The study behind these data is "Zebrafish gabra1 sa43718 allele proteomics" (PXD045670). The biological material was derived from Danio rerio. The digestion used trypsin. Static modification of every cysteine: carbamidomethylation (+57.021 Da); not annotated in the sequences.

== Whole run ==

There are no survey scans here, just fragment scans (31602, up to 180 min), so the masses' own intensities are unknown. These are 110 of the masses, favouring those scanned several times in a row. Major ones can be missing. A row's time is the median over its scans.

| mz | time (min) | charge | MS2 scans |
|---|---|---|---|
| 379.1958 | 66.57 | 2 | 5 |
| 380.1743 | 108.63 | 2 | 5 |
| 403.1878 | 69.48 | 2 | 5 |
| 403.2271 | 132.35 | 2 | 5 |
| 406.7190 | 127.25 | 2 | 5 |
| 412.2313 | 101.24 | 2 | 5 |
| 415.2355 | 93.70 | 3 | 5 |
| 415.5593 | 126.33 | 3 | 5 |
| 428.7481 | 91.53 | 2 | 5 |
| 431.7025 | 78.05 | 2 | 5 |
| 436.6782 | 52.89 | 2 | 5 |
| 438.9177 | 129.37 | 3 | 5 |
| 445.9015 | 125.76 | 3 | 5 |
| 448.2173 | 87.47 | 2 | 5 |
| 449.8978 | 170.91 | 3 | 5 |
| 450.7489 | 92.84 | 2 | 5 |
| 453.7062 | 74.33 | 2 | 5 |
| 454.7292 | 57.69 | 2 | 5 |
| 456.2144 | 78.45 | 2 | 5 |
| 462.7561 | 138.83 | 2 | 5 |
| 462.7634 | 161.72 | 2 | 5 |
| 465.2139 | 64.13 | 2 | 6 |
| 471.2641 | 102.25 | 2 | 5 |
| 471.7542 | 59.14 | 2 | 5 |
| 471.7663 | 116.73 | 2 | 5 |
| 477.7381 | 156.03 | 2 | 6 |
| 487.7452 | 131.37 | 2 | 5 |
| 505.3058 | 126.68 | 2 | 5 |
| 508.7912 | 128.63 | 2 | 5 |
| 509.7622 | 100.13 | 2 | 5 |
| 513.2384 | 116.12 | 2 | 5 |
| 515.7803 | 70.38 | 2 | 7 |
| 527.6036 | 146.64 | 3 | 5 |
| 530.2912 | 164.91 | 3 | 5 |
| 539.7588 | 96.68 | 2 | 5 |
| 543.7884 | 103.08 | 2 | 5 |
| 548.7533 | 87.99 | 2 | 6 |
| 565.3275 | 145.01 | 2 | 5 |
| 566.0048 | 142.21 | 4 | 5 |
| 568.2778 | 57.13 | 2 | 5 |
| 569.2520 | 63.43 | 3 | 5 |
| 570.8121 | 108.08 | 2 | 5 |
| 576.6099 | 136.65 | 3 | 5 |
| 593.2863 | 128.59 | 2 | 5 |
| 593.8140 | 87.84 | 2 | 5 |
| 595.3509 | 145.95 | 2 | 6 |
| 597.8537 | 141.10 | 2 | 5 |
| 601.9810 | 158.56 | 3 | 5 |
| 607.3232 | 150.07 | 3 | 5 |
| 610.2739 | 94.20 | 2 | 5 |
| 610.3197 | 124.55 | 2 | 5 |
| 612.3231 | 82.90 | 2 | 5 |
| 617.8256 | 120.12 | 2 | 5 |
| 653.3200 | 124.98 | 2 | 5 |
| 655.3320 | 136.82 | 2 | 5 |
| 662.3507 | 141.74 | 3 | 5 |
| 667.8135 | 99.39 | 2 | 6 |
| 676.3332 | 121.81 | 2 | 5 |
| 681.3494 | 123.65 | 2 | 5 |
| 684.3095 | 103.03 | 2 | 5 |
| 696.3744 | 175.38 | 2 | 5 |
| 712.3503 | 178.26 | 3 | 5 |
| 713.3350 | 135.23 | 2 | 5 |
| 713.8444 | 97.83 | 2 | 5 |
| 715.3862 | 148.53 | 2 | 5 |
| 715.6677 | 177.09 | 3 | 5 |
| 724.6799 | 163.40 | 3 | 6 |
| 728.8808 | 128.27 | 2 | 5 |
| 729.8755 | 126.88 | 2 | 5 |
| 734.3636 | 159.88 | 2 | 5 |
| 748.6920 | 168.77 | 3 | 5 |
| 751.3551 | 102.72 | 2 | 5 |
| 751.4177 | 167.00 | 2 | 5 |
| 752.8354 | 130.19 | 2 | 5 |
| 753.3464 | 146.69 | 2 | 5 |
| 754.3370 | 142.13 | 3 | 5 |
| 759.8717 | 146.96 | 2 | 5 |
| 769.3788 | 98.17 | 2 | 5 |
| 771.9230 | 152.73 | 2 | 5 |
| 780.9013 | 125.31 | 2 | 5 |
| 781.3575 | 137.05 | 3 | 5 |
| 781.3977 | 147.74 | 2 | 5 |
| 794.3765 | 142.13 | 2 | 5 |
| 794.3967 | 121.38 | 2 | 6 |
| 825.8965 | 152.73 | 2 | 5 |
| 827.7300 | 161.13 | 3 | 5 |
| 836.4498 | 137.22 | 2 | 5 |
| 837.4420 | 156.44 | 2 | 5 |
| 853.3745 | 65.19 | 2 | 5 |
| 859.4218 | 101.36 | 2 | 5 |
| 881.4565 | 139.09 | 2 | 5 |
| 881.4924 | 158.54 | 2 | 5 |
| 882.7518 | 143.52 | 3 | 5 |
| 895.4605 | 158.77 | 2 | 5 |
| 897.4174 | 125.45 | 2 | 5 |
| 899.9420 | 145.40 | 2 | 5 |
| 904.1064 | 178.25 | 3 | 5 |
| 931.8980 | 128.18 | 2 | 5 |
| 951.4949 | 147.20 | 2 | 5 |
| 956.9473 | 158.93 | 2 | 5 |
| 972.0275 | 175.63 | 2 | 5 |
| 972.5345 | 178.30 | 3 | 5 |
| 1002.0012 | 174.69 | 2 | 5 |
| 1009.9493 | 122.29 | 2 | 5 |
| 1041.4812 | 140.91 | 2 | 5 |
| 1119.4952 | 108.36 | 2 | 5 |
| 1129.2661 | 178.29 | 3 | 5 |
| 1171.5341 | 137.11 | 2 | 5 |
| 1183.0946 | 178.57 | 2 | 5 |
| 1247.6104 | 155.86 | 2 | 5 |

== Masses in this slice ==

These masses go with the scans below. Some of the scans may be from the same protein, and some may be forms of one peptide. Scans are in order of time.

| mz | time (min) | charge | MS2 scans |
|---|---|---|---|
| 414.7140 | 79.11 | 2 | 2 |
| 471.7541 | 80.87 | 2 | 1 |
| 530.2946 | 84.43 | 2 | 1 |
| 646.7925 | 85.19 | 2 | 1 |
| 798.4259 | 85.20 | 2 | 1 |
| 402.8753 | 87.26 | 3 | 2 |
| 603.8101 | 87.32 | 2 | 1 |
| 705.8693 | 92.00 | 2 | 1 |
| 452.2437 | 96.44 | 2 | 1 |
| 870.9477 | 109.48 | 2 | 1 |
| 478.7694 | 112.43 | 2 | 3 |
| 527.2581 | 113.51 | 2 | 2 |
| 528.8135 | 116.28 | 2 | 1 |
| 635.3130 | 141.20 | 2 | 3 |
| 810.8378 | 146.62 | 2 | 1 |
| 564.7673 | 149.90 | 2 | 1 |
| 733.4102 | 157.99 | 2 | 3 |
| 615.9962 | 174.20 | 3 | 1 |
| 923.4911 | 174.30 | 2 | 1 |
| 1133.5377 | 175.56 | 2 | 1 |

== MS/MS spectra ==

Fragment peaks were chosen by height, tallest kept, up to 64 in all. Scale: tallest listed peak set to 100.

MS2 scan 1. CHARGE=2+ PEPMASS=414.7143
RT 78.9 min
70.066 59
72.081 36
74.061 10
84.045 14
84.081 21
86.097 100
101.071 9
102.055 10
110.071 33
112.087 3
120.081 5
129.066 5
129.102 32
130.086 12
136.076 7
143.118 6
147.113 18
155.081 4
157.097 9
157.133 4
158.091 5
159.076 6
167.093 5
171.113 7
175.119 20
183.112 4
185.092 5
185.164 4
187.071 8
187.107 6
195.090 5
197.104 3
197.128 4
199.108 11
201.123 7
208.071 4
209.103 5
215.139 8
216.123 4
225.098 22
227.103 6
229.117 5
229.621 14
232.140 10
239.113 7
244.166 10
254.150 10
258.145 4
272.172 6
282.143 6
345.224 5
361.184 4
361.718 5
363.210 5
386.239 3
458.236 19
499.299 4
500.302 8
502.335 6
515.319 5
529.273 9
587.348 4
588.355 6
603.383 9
Annotated peaks: immonium P 70.066 | immonium E-H2O 84.045 | immonium L/I 86.097 | a_1 102.055 | immonium R-NH3 112.087 | y_1-NH3 158.091 | a_2 159.076 | y_1 175.119 | b_2 187.071 | y_4++ 229.621 | y_2 232.140 | b_3-H2O 282.143 | y_3 361.184 | y_4 458.236 | y_5 529.273
Top candidate: EGIAPEGR [0.99]

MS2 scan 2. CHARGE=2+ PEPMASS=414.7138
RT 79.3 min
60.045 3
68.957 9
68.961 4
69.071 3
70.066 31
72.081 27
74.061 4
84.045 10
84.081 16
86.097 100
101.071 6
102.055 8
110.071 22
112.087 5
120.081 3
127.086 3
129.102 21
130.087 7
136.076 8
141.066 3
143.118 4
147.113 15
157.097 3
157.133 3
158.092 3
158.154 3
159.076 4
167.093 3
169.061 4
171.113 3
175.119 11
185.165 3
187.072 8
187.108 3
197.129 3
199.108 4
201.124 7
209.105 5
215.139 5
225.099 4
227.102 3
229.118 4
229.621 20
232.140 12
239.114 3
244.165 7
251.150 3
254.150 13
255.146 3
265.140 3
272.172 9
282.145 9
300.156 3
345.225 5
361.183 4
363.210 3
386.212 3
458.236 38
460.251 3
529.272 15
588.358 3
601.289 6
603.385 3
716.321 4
Same precursor as scan 1 and at about the same time. Recurring here: that scan's b_2, y_1, y_2, y_3, y_4, y_4++ and y_5.
Annotated peaks: immonium P 70.066 | immonium E-H2O 84.045 | immonium L/I 86.097 | a_1 102.055 | immonium R-NH3 112.087 | GI-CO internal 143.118 | y_1-NH3 158.092 | a_2 159.076 | b_2-H2O 169.061 | GI internal 171.113 | y_1 175.119 | b_2 187.072 | PE-CO internal 199.108 | PE internal 227.102 | y_4++ 229.621 | y_2 232.140 | y_5++ 265.140 | b_3-H2O 282.145 | b_3 300.156 | y_3 361.183 | y_4 458.236 | y_5 529.272
Top candidate: EGIAPEGR [0.99]

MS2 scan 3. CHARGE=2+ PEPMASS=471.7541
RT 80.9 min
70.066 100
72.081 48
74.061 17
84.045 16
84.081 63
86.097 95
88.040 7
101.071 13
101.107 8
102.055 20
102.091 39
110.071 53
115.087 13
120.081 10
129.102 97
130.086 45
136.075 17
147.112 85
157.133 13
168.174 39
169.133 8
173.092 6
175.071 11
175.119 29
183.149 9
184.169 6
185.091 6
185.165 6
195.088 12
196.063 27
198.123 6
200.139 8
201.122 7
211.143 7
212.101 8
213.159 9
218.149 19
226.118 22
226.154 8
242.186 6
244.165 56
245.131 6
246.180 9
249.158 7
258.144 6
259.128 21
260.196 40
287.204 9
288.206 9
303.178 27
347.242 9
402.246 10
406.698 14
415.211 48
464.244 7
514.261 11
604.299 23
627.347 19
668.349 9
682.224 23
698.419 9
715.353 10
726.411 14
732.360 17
Annotated peaks: immonium P 70.066 | immonium V 72.081 | immonium Q-NH3 84.045 | immonium L/I 86.097 | immonium D 88.040 | immonium Q 101.071 | y_1 175.119 | a_2 183.149 | b_2 211.143 | y_2 303.178 | y_3 402.246 | y_7-NH3++ 406.698 | y_7++ 415.211 | y_5 604.299 | y_6 732.360
Top candidate: LPQSDVQR [0.99]

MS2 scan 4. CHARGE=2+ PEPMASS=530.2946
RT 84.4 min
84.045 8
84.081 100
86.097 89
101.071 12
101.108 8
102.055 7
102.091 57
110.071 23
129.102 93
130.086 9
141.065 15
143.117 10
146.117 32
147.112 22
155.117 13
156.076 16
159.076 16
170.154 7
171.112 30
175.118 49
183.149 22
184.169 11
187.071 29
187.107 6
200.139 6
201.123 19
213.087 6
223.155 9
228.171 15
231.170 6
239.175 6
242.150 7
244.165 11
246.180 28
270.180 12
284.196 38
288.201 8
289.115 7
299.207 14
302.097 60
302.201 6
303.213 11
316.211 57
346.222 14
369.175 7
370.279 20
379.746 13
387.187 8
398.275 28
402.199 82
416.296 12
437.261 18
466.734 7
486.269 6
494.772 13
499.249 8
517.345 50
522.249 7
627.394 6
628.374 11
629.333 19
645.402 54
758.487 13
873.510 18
Annotated peaks: immonium Q-NH3 84.045 | immonium K-NH3 84.081 | immonium L/I 86.097 | immonium Q 101.071 | immonium K 101.108 | a_2 159.076 | y_1 175.118 | b_2 187.071 | b_3 302.097 | y_2 303.213 | y_6++ 379.746 | y_3 416.296 | y_7++ 437.261 | y_8++ 494.772 | y_4 517.345 | y_5-H2O 627.394 | y_5-NH3 628.374 | y_5 645.402 | y_6 758.487 | y_7 873.510
Top candidate: ADDLQTIKR [0.99]

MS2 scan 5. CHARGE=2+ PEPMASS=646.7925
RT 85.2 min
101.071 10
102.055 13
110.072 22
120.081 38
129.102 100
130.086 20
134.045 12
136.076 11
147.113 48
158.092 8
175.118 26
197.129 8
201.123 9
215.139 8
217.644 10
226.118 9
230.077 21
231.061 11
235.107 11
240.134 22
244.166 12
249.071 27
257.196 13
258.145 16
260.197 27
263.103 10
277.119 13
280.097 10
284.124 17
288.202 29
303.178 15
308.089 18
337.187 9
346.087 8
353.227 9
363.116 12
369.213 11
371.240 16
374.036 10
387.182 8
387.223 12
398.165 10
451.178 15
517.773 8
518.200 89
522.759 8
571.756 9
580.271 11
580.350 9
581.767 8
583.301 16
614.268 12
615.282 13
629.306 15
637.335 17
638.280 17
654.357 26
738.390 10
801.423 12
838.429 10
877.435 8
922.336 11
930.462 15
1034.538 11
Annotated peaks: immonium E 102.055 | immonium F 120.081 | y_1 134.045 | y_2-H2O 231.061 | y_2 249.071 | b_2 257.196 | PAD internal 284.124 | y_3-NH3 346.087 | b_3-H2O 353.227 | y_3 363.116 | b_3 371.240 | NPAD internal 398.165 | b_9++ 522.759 | b_10-NH3++ 571.756 | b_10++ 580.271 | b_6-NH3 637.335 | p-NH3++ 638.280 | b_6 654.357 | b_7 801.423 | y_8 922.336 | b_8 930.462
Top candidate: KKNPADFENDD [0.99]

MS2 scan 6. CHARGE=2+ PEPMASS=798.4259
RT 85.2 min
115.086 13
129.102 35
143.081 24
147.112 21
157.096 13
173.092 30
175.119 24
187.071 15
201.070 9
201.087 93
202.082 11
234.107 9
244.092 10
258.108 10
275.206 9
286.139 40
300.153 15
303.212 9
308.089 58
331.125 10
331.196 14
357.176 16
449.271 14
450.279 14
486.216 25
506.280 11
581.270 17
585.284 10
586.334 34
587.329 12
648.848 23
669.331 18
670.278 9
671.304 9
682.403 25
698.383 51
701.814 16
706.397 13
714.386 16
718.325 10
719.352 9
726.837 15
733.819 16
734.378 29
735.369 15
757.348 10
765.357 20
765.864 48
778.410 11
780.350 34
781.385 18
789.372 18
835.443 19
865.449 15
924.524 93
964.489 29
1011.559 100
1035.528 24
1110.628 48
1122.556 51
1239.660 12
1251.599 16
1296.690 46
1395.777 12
Annotated peaks: y_1-H2O 129.102 | y_1 147.112 | VG internal 157.096 | a_2 173.092 | GE internal 187.071 | b_2 201.087 | y_2 275.206 | EVG internal 286.139 | b_3 300.153 | b_4 357.176 | y_4 449.271 | b_5 486.216 | y_9++ 506.280 | b_6 585.284 | y_5 586.334 | y_12++ 648.848 | y_13++ 698.383 | y_6 714.386 | y_8 924.524 | y_9 1011.559 | y_10 1110.628 | y_11 1239.660 | y_12 1296.690 | y_13 1395.777
Top candidate: AEVGEVSPLQHSSKK [0.99]

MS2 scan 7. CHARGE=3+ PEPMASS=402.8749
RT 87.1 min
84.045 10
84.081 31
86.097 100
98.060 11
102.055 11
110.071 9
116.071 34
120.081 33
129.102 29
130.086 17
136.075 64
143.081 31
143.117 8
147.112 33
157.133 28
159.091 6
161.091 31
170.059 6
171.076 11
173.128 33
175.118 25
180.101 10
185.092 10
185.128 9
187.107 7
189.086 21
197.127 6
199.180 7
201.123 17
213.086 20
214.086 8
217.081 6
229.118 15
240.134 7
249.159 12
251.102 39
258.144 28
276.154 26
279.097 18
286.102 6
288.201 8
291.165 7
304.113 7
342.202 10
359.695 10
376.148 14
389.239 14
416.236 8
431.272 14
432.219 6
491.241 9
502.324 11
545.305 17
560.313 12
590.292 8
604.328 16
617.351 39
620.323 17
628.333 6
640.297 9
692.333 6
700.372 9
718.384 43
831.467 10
Annotated peaks: immonium E-H2O 84.045 | immonium K-NH3 84.081 | immonium L/I 86.097 | immonium E 102.055 | y_1-H2O 129.102 | y_1-NH3 130.086 | immonium Y 136.075 | y_1 147.112 | a_2 185.092 | b_2 213.086 | y_6++ 359.695 | b_3 376.148 | y_7++ 416.236 | y_3 431.272 | y_4 560.313 | y_6-H2O 700.372 | y_6 718.384 | y_7 831.467
Top candidate: PDYLGTEQRK [0.99]

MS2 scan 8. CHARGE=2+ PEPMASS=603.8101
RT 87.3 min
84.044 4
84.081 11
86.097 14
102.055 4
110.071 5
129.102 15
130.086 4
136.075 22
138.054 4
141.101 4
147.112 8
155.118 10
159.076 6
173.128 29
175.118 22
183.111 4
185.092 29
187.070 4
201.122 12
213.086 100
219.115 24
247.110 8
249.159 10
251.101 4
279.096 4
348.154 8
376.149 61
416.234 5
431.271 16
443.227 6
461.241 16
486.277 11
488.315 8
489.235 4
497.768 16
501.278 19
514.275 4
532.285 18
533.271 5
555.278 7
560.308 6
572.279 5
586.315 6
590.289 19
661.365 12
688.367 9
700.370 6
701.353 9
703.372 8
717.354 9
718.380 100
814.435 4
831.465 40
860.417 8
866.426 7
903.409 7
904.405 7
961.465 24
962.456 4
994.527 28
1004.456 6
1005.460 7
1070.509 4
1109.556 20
The same neutral mass as scan 7, at another charge and at about the same time. The peaks in common include that scan's b_2, b_3, y_1, y_3, y_4, y_6, y_7 and y_7++.
Annotated peaks: immonium E-H2O 84.044 | immonium K-NH3 84.081 | immonium L/I 86.097 | immonium E 102.055 | y_1-H2O 129.102 | y_1-NH3 130.086 | immonium Y 136.075 | y_1 147.112 | GT internal 159.076 | a_2 185.092 | b_2 213.086 | DY-CO internal 251.101 | DY internal 279.096 | a_3 348.154 | b_3 376.149 | y_7++ 416.234 | y_3 431.271 | a_4 461.241 | b_4 489.235 | y_8++ 497.768 | y_9++ 555.278 | y_4 560.308 | y_5 661.365 | y_6-H2O 700.370 | y_6-NH3 701.353 | y_6 718.380 | y_7-NH3 814.435 | y_7 831.465 | b_8 904.405 | y_8 994.527 | y_9 1109.556
Top candidate: PDYLGTEQRK [0.99]

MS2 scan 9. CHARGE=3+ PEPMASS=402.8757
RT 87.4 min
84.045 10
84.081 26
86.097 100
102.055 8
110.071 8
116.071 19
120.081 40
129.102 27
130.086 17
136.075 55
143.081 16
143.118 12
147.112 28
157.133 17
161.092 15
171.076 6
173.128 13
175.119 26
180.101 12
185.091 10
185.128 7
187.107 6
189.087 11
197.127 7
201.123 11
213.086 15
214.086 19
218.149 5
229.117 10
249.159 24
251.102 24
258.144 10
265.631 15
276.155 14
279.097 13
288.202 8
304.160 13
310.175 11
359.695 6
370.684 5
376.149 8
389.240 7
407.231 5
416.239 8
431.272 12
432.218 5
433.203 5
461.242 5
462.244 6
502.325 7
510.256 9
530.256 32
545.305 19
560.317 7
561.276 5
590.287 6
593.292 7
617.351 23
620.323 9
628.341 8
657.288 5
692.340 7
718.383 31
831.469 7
Same neutral mass as scan 8, in a different charge state and at about the same time. The peaks in common include scan 8's b_2, b_3, y_1, y_3, y_4, y_6, y_7 and y_7++.
Annotated peaks: immonium E-H2O 84.045 | immonium K-NH3 84.081 | immonium L/I 86.097 | immonium E 102.055 | y_1-H2O 129.102 | y_1-NH3 130.086 | immonium Y 136.075 | y_1 147.112 | a_2 185.091 | b_2 213.086 | y_6++ 359.695 | b_3 376.149 | y_7-H2O++ 407.231 | y_7++ 416.239 | y_3 431.272 | y_4 560.317 | y_6 718.383 | y_7 831.469
Top candidate: PDYLGTEQRK [0.99]

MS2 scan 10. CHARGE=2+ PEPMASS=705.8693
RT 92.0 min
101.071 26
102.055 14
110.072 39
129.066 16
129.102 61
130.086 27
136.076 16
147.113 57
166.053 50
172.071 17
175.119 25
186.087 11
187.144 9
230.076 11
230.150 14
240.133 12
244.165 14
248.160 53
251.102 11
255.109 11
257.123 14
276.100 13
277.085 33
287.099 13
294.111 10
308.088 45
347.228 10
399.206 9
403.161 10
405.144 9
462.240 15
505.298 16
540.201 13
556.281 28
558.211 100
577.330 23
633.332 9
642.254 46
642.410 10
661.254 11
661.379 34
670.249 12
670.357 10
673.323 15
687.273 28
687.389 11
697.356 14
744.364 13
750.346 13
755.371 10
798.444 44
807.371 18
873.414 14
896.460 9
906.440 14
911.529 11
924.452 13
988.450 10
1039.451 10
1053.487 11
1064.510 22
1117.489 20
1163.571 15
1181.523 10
Annotated peaks: a_2 101.071 | immonium E 102.055 | immonium H 110.072 | b_2 129.066 | y_1-H2O 129.102 | y_1-NH3 130.086 | y_1 147.113 | y_2-H2O 230.150 | y_2 248.160 | b_3 257.123 | y_3 347.228 | y_5 505.298 | y_12-NH3++ 633.332 | y_7 661.379 | y_13++ 670.357 | p-NH3++ 697.356 | b_7 750.346 | y_8 798.444 | b_8 807.371 | b_9 906.440 | y_9 911.529 | b_11 1064.510 | b_12 1163.571
Top candidate: AGQENLHGVSAVTK [0.99]

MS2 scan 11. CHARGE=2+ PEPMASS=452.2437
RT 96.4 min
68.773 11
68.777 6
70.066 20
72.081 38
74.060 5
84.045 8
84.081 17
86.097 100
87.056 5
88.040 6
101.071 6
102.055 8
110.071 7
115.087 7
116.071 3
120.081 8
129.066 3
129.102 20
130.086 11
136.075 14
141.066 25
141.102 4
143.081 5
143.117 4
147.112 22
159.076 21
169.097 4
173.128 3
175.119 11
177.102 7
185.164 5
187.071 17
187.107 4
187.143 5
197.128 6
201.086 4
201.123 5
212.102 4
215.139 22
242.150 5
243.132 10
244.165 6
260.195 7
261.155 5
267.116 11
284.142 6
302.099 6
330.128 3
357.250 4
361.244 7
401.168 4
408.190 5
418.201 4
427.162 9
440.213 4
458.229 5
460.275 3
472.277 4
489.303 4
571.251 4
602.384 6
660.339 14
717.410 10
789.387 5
Compared with scan 4, the neutral mass is about 156.10 Da lighter. Shared peaks include that scan's b_2 and b_3. Shifted by that mass: scan 4's y_2 to 147.112 (y_1 here), y_3 to 260.195 (y_2 here), y_4 to 361.244 (y_3 here), y_5 to 489.303 (y_4 here), y_6 to 602.384 (y_5 here).
Annotated peaks: immonium T 74.060 | immonium Q-NH3 84.045 | immonium K-NH3 84.081 | immonium L/I 86.097 | immonium D 88.040 | immonium Q 101.071 | y_1-H2O 129.102 | y_1-NH3 130.086 | y_1 147.112 | a_2 159.076 | b_2 187.071 | y_2 260.195 | b_3 302.099 | y_3 361.244 | y_4-NH3 472.277 | y_4 489.303 | y_5 602.384 | y_6 717.410
Top candidate: ADDLQTIK [0.99]

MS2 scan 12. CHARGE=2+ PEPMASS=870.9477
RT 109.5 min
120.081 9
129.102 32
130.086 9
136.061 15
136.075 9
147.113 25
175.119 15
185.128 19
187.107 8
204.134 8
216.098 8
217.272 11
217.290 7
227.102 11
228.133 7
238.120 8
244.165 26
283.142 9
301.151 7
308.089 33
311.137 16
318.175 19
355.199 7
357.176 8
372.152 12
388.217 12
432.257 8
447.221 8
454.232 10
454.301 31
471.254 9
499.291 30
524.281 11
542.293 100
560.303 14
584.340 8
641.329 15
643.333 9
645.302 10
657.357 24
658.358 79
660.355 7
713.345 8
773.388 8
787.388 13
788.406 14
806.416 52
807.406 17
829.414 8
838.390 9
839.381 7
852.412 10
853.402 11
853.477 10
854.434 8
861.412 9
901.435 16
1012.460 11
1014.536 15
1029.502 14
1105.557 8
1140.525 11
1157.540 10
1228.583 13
Annotated peaks: y_1-H2O 129.102 | y_1-NH3 130.086 | y_1 147.113 | b_2 185.128 | y_2-NH3 187.107 | y_2 204.134 | y_4 388.217 | y_6-H2O 524.281 | y_6 542.293 | b_6 584.340 | y_7 643.333 | y_15-H2O++ 713.345 | y_9 787.388 | y_10 901.435 | y_11-NH3 1012.460 | y_11 1029.502 | y_12-NH3 1140.525 | y_12 1157.540 | y_13 1228.583
Top candidate: LALSQAQQNSGTPGPSGK [0.99]

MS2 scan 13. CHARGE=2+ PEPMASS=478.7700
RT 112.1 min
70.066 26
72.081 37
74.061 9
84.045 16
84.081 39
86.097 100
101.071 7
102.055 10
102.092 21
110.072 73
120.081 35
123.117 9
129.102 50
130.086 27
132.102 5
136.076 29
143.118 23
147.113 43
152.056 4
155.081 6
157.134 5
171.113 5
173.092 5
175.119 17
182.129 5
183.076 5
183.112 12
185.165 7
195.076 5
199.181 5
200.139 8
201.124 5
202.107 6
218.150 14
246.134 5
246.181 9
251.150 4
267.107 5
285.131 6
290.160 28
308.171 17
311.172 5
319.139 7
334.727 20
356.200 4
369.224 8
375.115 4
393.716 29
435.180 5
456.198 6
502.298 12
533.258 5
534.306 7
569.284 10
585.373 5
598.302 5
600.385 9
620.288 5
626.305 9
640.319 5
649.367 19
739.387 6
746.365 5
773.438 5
Annotated peaks: immonium K-NH3 84.081 | immonium L/I 86.097 | immonium H 110.072 | immonium F 120.081 | y_1-H2O 129.102 | y_1-NH3 130.086 | a_2 143.118 | y_1 147.113 | b_2 171.113 | y_2-H2O 200.139 | y_2-NH3 201.124 | y_2 218.150 | LH internal 251.150 | b_3-H2O 290.160 | b_3 308.171 | FGN internal 319.139 | y_7++ 393.716 | HFGN internal 456.198 | y_5 502.298 | b_6 626.305 | y_6 649.367 | b_7 739.387
Top candidate: GLHFGNLAK [0.99]

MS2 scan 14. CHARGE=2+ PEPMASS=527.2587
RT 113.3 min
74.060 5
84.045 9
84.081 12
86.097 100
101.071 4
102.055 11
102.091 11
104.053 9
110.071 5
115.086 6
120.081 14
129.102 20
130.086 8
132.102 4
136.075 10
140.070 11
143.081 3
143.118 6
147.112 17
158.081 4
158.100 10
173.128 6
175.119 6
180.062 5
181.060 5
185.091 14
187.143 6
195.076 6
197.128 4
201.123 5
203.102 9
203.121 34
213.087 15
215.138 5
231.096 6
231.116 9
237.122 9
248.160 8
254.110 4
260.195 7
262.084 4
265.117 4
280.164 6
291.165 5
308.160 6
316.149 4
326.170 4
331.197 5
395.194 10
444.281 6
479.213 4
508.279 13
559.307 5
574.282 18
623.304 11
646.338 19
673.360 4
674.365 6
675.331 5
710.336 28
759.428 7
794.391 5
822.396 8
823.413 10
Annotated peaks: immonium T 74.060 | immonium E-H2O 84.045 | immonium K-NH3 84.081 | immonium L/I 86.097 | a_1 102.055 | immonium M 104.053 | y_1-H2O 129.102 | y_1-NH3 130.086 | y_1 147.112 | LS-CO internal 173.128 | TL-CO internal 187.143 | TL-H2O internal 197.128 | LS internal 201.123 | a_2 203.102 | b_2-H2O 213.087 | TL internal 215.138 | b_2 231.096 | y_2 248.160 | LSD internal 316.149 | b_3-H2O 326.170 | y_3-CH4SO 331.197 | y_3 395.194 | y_4-CH4SO 444.281 | y_4 508.279 | y_5-CH4SO 559.307 | y_5 623.304 | y_6-CH4SO 646.338 | y_6 710.336 | y_7 823.413
Top candidate: ETLSDLM(+15.99)TK [0.99]

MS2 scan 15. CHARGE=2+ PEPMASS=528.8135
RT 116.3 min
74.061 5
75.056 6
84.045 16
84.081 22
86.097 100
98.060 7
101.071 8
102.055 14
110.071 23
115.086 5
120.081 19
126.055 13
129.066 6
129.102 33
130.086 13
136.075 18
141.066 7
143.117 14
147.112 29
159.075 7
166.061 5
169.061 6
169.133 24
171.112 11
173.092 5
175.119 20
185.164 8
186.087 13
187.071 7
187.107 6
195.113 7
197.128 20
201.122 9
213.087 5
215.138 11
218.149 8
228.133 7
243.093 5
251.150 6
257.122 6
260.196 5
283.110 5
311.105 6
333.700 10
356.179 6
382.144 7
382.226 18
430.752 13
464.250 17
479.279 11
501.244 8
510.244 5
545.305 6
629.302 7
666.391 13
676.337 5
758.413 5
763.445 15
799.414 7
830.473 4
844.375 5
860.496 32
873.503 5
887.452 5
Annotated peaks: immonium L/I 86.097 | a_2 169.133 | y_1 175.119 | b_2 197.128 | y_6++ 333.700 | y_7++ 382.226 | y_8++ 430.752 | y_9++ 479.279 | y_6 666.391 | y_7 763.445 | y_8 860.496
Top candidate: VPPPPPPLSR [0.99]

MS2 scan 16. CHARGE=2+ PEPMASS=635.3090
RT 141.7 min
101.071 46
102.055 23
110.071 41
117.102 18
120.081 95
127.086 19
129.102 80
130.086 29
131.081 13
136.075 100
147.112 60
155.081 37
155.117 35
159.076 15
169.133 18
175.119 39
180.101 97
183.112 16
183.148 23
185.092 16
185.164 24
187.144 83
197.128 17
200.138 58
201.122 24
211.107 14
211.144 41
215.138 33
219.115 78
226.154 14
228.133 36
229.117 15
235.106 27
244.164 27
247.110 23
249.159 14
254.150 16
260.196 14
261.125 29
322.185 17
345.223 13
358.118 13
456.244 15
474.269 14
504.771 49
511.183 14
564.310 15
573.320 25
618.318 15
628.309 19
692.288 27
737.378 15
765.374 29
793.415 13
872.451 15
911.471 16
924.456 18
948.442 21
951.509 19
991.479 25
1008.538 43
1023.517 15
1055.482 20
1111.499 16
Annotated peaks: immonium Q 101.071 | immonium E 102.055 | immonium F 120.081 | y_1 175.119 | a_2 187.144 | b_2-H2O 197.128 | b_2 215.138 | y_2 322.185 | y_4 564.310 | y_6 793.415 | b_8 948.442 | y_8-CH4SO 991.479 | y_8 1055.482
Top candidate: TLDM(+15.99)TQIEFR [0.99]

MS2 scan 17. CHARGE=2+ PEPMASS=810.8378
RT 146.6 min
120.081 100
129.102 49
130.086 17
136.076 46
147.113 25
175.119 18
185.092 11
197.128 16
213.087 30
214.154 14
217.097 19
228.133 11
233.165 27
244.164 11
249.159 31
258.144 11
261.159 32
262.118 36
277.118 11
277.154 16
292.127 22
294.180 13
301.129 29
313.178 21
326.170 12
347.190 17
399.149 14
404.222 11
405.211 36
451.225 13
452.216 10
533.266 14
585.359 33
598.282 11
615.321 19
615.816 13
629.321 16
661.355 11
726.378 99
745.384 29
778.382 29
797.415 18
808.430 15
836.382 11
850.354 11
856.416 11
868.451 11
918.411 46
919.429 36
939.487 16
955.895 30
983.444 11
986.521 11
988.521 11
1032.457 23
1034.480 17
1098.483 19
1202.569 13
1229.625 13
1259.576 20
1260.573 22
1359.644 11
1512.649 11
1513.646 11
Annotated peaks: immonium F 120.081 | y_1-H2O 129.102 | y_1-NH3 130.086 | y_1 147.113 | y_2-H2O 258.144 | b_2 262.118 | y_3 347.190 | y_7 836.382 | y_8 983.444 | y_9-CH4SO 1034.480 | y_9 1098.483
Top candidate: FNTCDFDNM(+15.99)LAEK [0.99]

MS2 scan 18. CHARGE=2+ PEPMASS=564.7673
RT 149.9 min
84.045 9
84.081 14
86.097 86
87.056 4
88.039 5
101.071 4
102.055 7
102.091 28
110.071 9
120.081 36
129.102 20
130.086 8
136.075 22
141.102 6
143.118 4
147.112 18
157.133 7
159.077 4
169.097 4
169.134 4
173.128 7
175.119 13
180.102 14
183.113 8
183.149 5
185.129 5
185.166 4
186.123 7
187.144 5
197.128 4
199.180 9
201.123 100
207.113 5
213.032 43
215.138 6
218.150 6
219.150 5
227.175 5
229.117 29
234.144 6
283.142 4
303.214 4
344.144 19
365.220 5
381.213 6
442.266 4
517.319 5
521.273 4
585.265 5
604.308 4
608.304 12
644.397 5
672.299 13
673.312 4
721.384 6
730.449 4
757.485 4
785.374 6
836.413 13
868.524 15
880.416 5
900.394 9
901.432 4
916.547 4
Annotated peaks: immonium K-NH3 84.081 | immonium L/I 86.097 | a_1 88.039 | immonium F 120.081 | y_1-H2O 129.102 | y_1-NH3 130.086 | y_1 147.112 | a_2 201.123 | b_2 229.117 | y_2 234.144 | b_3 344.144 | y_3 381.213 | y_5-CH4SO 521.273 | y_5 585.265 | y_6-CH4SO 608.304 | y_6 672.299 | y_7-CH4SO 721.384 | y_8-CH4SO 836.413
Top candidate: DLDLSGM(+15.99)FSK [0.99]

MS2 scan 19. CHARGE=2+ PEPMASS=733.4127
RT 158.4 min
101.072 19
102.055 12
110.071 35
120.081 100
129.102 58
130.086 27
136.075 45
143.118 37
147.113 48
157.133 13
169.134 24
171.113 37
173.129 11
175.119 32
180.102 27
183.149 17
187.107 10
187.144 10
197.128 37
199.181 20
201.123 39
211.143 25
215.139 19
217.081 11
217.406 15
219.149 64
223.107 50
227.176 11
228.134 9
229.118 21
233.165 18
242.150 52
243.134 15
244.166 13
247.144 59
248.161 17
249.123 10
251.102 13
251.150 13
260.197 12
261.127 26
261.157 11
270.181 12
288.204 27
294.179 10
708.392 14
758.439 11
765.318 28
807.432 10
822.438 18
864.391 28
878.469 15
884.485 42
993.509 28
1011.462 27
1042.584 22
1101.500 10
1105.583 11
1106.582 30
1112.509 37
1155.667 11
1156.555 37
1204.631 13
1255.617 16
Annotated peaks: immonium F 120.081 | y_1-H2O 129.102 | y_1-NH3 130.086 | y_1 147.113 | a_2 219.149 | b_2 247.144 | y_2 248.161 | y_6 708.392 | y_7-CH4SO 758.439 | y_7 822.438 | y_10-CH4SO 1042.584 | y_10 1106.582 | y_11-CH4SO 1155.667
Top candidate: VFIGNLNTM(+15.99)LVTK [0.90]

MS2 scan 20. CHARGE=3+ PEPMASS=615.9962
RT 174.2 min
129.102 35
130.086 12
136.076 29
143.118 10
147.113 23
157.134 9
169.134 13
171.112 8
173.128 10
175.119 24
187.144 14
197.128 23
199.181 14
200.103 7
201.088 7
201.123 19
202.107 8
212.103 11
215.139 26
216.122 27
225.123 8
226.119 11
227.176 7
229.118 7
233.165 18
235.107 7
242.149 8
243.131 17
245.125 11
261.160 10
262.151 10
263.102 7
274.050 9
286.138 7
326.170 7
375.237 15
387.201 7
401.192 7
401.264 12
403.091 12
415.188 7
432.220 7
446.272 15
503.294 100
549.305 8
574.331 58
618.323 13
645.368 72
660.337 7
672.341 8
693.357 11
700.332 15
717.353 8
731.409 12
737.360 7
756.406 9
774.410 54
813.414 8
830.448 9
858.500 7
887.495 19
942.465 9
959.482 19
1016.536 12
Annotated peaks: GL-CO internal 143.118 | GL internal 171.112 | LS-CO internal 173.128 | y_1 175.119 | AAG internal 200.103 | EA internal 201.088 | LS internal 201.123 | LD internal 229.118 | a_2 233.165 | GAL internal 242.149 | y_2-NH3 245.125 | b_2 261.160 | y_2 262.151 | GLD internal 286.138 | y_3 375.237 | b_4 432.220 | y_4 446.272 | y_5 503.294 | y_6 574.331 | y_7 645.368 | b_6 660.337 | b_7-NH3 700.332 | b_7 717.353 | y_8-H2O 756.406 | y_8 774.410 | b_8-NH3 813.414 | b_8 830.448 | y_9 887.495 | b_9-NH3 942.465 | b_9 959.482 | y_10 1016.536
Top candidate: IFNGLDGIEIEAAGALSR [0.99]

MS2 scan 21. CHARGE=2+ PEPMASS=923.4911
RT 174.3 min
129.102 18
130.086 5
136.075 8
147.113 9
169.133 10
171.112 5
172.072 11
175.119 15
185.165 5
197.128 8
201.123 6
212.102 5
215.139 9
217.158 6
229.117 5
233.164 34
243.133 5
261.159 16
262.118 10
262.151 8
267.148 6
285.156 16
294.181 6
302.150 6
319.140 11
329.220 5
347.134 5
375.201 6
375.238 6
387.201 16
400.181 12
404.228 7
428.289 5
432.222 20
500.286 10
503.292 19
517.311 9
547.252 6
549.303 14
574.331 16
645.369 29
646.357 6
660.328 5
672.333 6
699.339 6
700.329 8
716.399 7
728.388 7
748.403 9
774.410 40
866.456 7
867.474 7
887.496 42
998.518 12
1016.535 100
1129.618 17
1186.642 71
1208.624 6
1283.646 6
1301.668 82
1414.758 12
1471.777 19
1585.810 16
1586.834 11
The same neutral mass as scan 20, at another charge and at about the same time. Shared peaks include scan 20's y_2, y_3, y_5, y_6, y_7, y_8, y_9 and y_10.
Annotated peaks: GL internal 171.112 | NG internal 172.072 | y_1 175.119 | LS internal 201.123 | IE-CO internal 215.139 | LD internal 229.117 | a_2 233.164 | IE internal 243.133 | b_2 261.159 | FN internal 262.118 | y_2 262.151 | NGL internal 285.156 | FNG internal 319.140 | b_3 375.201 | y_3 375.238 | NGLD internal 400.181 | a_4 404.228 | b_4 432.222 | y_5 503.292 | y_6 574.331 | y_7 645.369 | b_6 660.328 | b_7-H2O 699.339 | b_7-NH3 700.329 | y_8 774.410 | y_9 887.496 | y_10-H2O 998.518 | y_10 1016.535 | y_11 1129.618 | y_12 1186.642 | y_13-H2O 1283.646 | y_13 1301.668 | y_14 1414.758 | y_15 1471.777 | y_16 1585.810
Top candidate: IFNGLDGIEIEAAGALSR [0.99]

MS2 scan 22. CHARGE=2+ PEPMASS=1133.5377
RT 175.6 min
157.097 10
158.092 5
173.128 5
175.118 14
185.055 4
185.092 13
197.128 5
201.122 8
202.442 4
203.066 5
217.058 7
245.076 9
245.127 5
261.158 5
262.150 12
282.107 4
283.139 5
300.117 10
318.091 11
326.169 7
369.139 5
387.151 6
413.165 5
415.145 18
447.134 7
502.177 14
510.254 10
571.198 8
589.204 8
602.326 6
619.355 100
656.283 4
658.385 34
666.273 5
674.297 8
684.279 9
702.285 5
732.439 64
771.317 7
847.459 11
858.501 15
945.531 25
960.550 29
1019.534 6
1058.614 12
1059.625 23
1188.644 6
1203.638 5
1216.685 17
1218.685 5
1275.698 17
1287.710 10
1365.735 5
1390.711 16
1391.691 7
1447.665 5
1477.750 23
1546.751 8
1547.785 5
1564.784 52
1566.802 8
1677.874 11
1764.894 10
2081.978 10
Annotated peaks: a_2 157.097 | y_1-NH3 158.092 | SL-CO internal 173.128 | y_1 175.118 | SD-H2O internal 185.055 | b_2 185.092 | SL internal 201.122 | SD internal 203.066 | y_2-NH3 245.127 | FI internal 261.158 | y_2 262.150 | PSD-H2O internal 282.107 | PSD internal 300.117 | SDD internal 318.091 | DIP internal 326.169 | b_4-H2O 369.139 | b_4 387.151 | PSDD internal 415.145 | b_5 502.177 | b_6-H2O 571.198 | b_6 589.204 | y_5-NH3 602.326 | y_5 619.355 | a_7 674.297 | b_7-H2O 684.279 | b_7 702.285 | y_6 732.439 | b_8-H2O 771.317 | y_7 847.459 | y_8 960.550 | y_9 1059.625 | y_11 1275.698 | y_12 1390.711 | y_13 1477.750 | y_14 1564.784 | y_15 1677.874 | y_16 1764.894 | y_19 2081.978
Top candidate: SPSDDSLSSDSEVLDIPFISR [0.98]

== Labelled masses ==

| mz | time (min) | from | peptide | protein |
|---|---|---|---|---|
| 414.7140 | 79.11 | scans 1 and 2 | EGIAPEGR | ubap2b |
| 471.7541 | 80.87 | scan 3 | LPQSDVQR | ubap2b |
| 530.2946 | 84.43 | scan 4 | ADDLQTIKR | hnrnpc |
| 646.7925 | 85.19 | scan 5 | KKNPADFENDD | uqcrq |
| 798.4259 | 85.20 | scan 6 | AEVGEVSPLQHSSKK | hnrnpc |
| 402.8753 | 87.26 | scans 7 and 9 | PDYLGTEQRK | psmc2 |
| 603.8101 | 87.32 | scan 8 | PDYLGTEQRK | psmc2 |
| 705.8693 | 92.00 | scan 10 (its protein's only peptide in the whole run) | AGQENLHGVSAVTK | p3h1 (rests on one peptide) |
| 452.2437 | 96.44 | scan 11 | ADDLQTIK | hnrnpc |
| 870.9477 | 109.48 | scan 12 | LALSQAQQNSGTPGPSGK | luc7l3 |
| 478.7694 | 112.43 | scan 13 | GLHFGNLAK | uqcrq |
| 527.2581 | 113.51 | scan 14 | ETLSDLM(+15.99)TK | prph2b |
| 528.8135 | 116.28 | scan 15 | VPPPPPPLSR | a variant or close relative of hnrnpc |
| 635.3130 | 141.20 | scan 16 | TLDM(+15.99)TQIEFR | prph2b |
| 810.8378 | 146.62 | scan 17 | FNTCDFDNM(+15.99)LAEK | rpl10 |
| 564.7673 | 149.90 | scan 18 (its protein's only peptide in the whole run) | DLDLSGM(+15.99)FSK | emc3 (rests on one peptide) |
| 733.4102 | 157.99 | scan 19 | VFIGNLNTM(+15.99)LVTK | hnrnpc |
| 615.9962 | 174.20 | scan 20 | IFNGLDGIEIEAAGALSR | ntm |
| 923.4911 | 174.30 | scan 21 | IFNGLDGIEIEAAGALSR | ntm |
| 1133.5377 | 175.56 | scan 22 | SPSDDSLSSDSEVLDIPFISR | ntm |

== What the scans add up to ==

- Scans 1, 2 and 3: 2 peptides of Ubiquitin-associated protein 2b isoform X1 (ubap2b, A0AC58G7Y7). These scans cover residues 109-116 and 322-329 of its 1047 residues.
- Scans 4, 6, 11, 15 and 19: 5 peptides of Heterogeneous nuclear ribonucleoproteins C1/C2 isoform X1 (hnrnpc, A0AB32TXW0) or of its close relatives.
- Scans 5 and 13: 2 peptides of Cytochrome b-c1 complex subunit 8 (uqcrq, F1QEJ5). These scans cover residues 2-10 and 72-82 of its 82 residues.
- Scans 14 and 16: 2 peptides of Peripherin-2 (prph2b, Q6PBN3). These scans cover residues 155-164 and 314-322 of its 342 residues.
- Scans 20, 21 and 22: 2 peptides of Neurotrimin (ntm, E7FH58). These scans cover residues 168-188 and 256-273 of its 375 residues.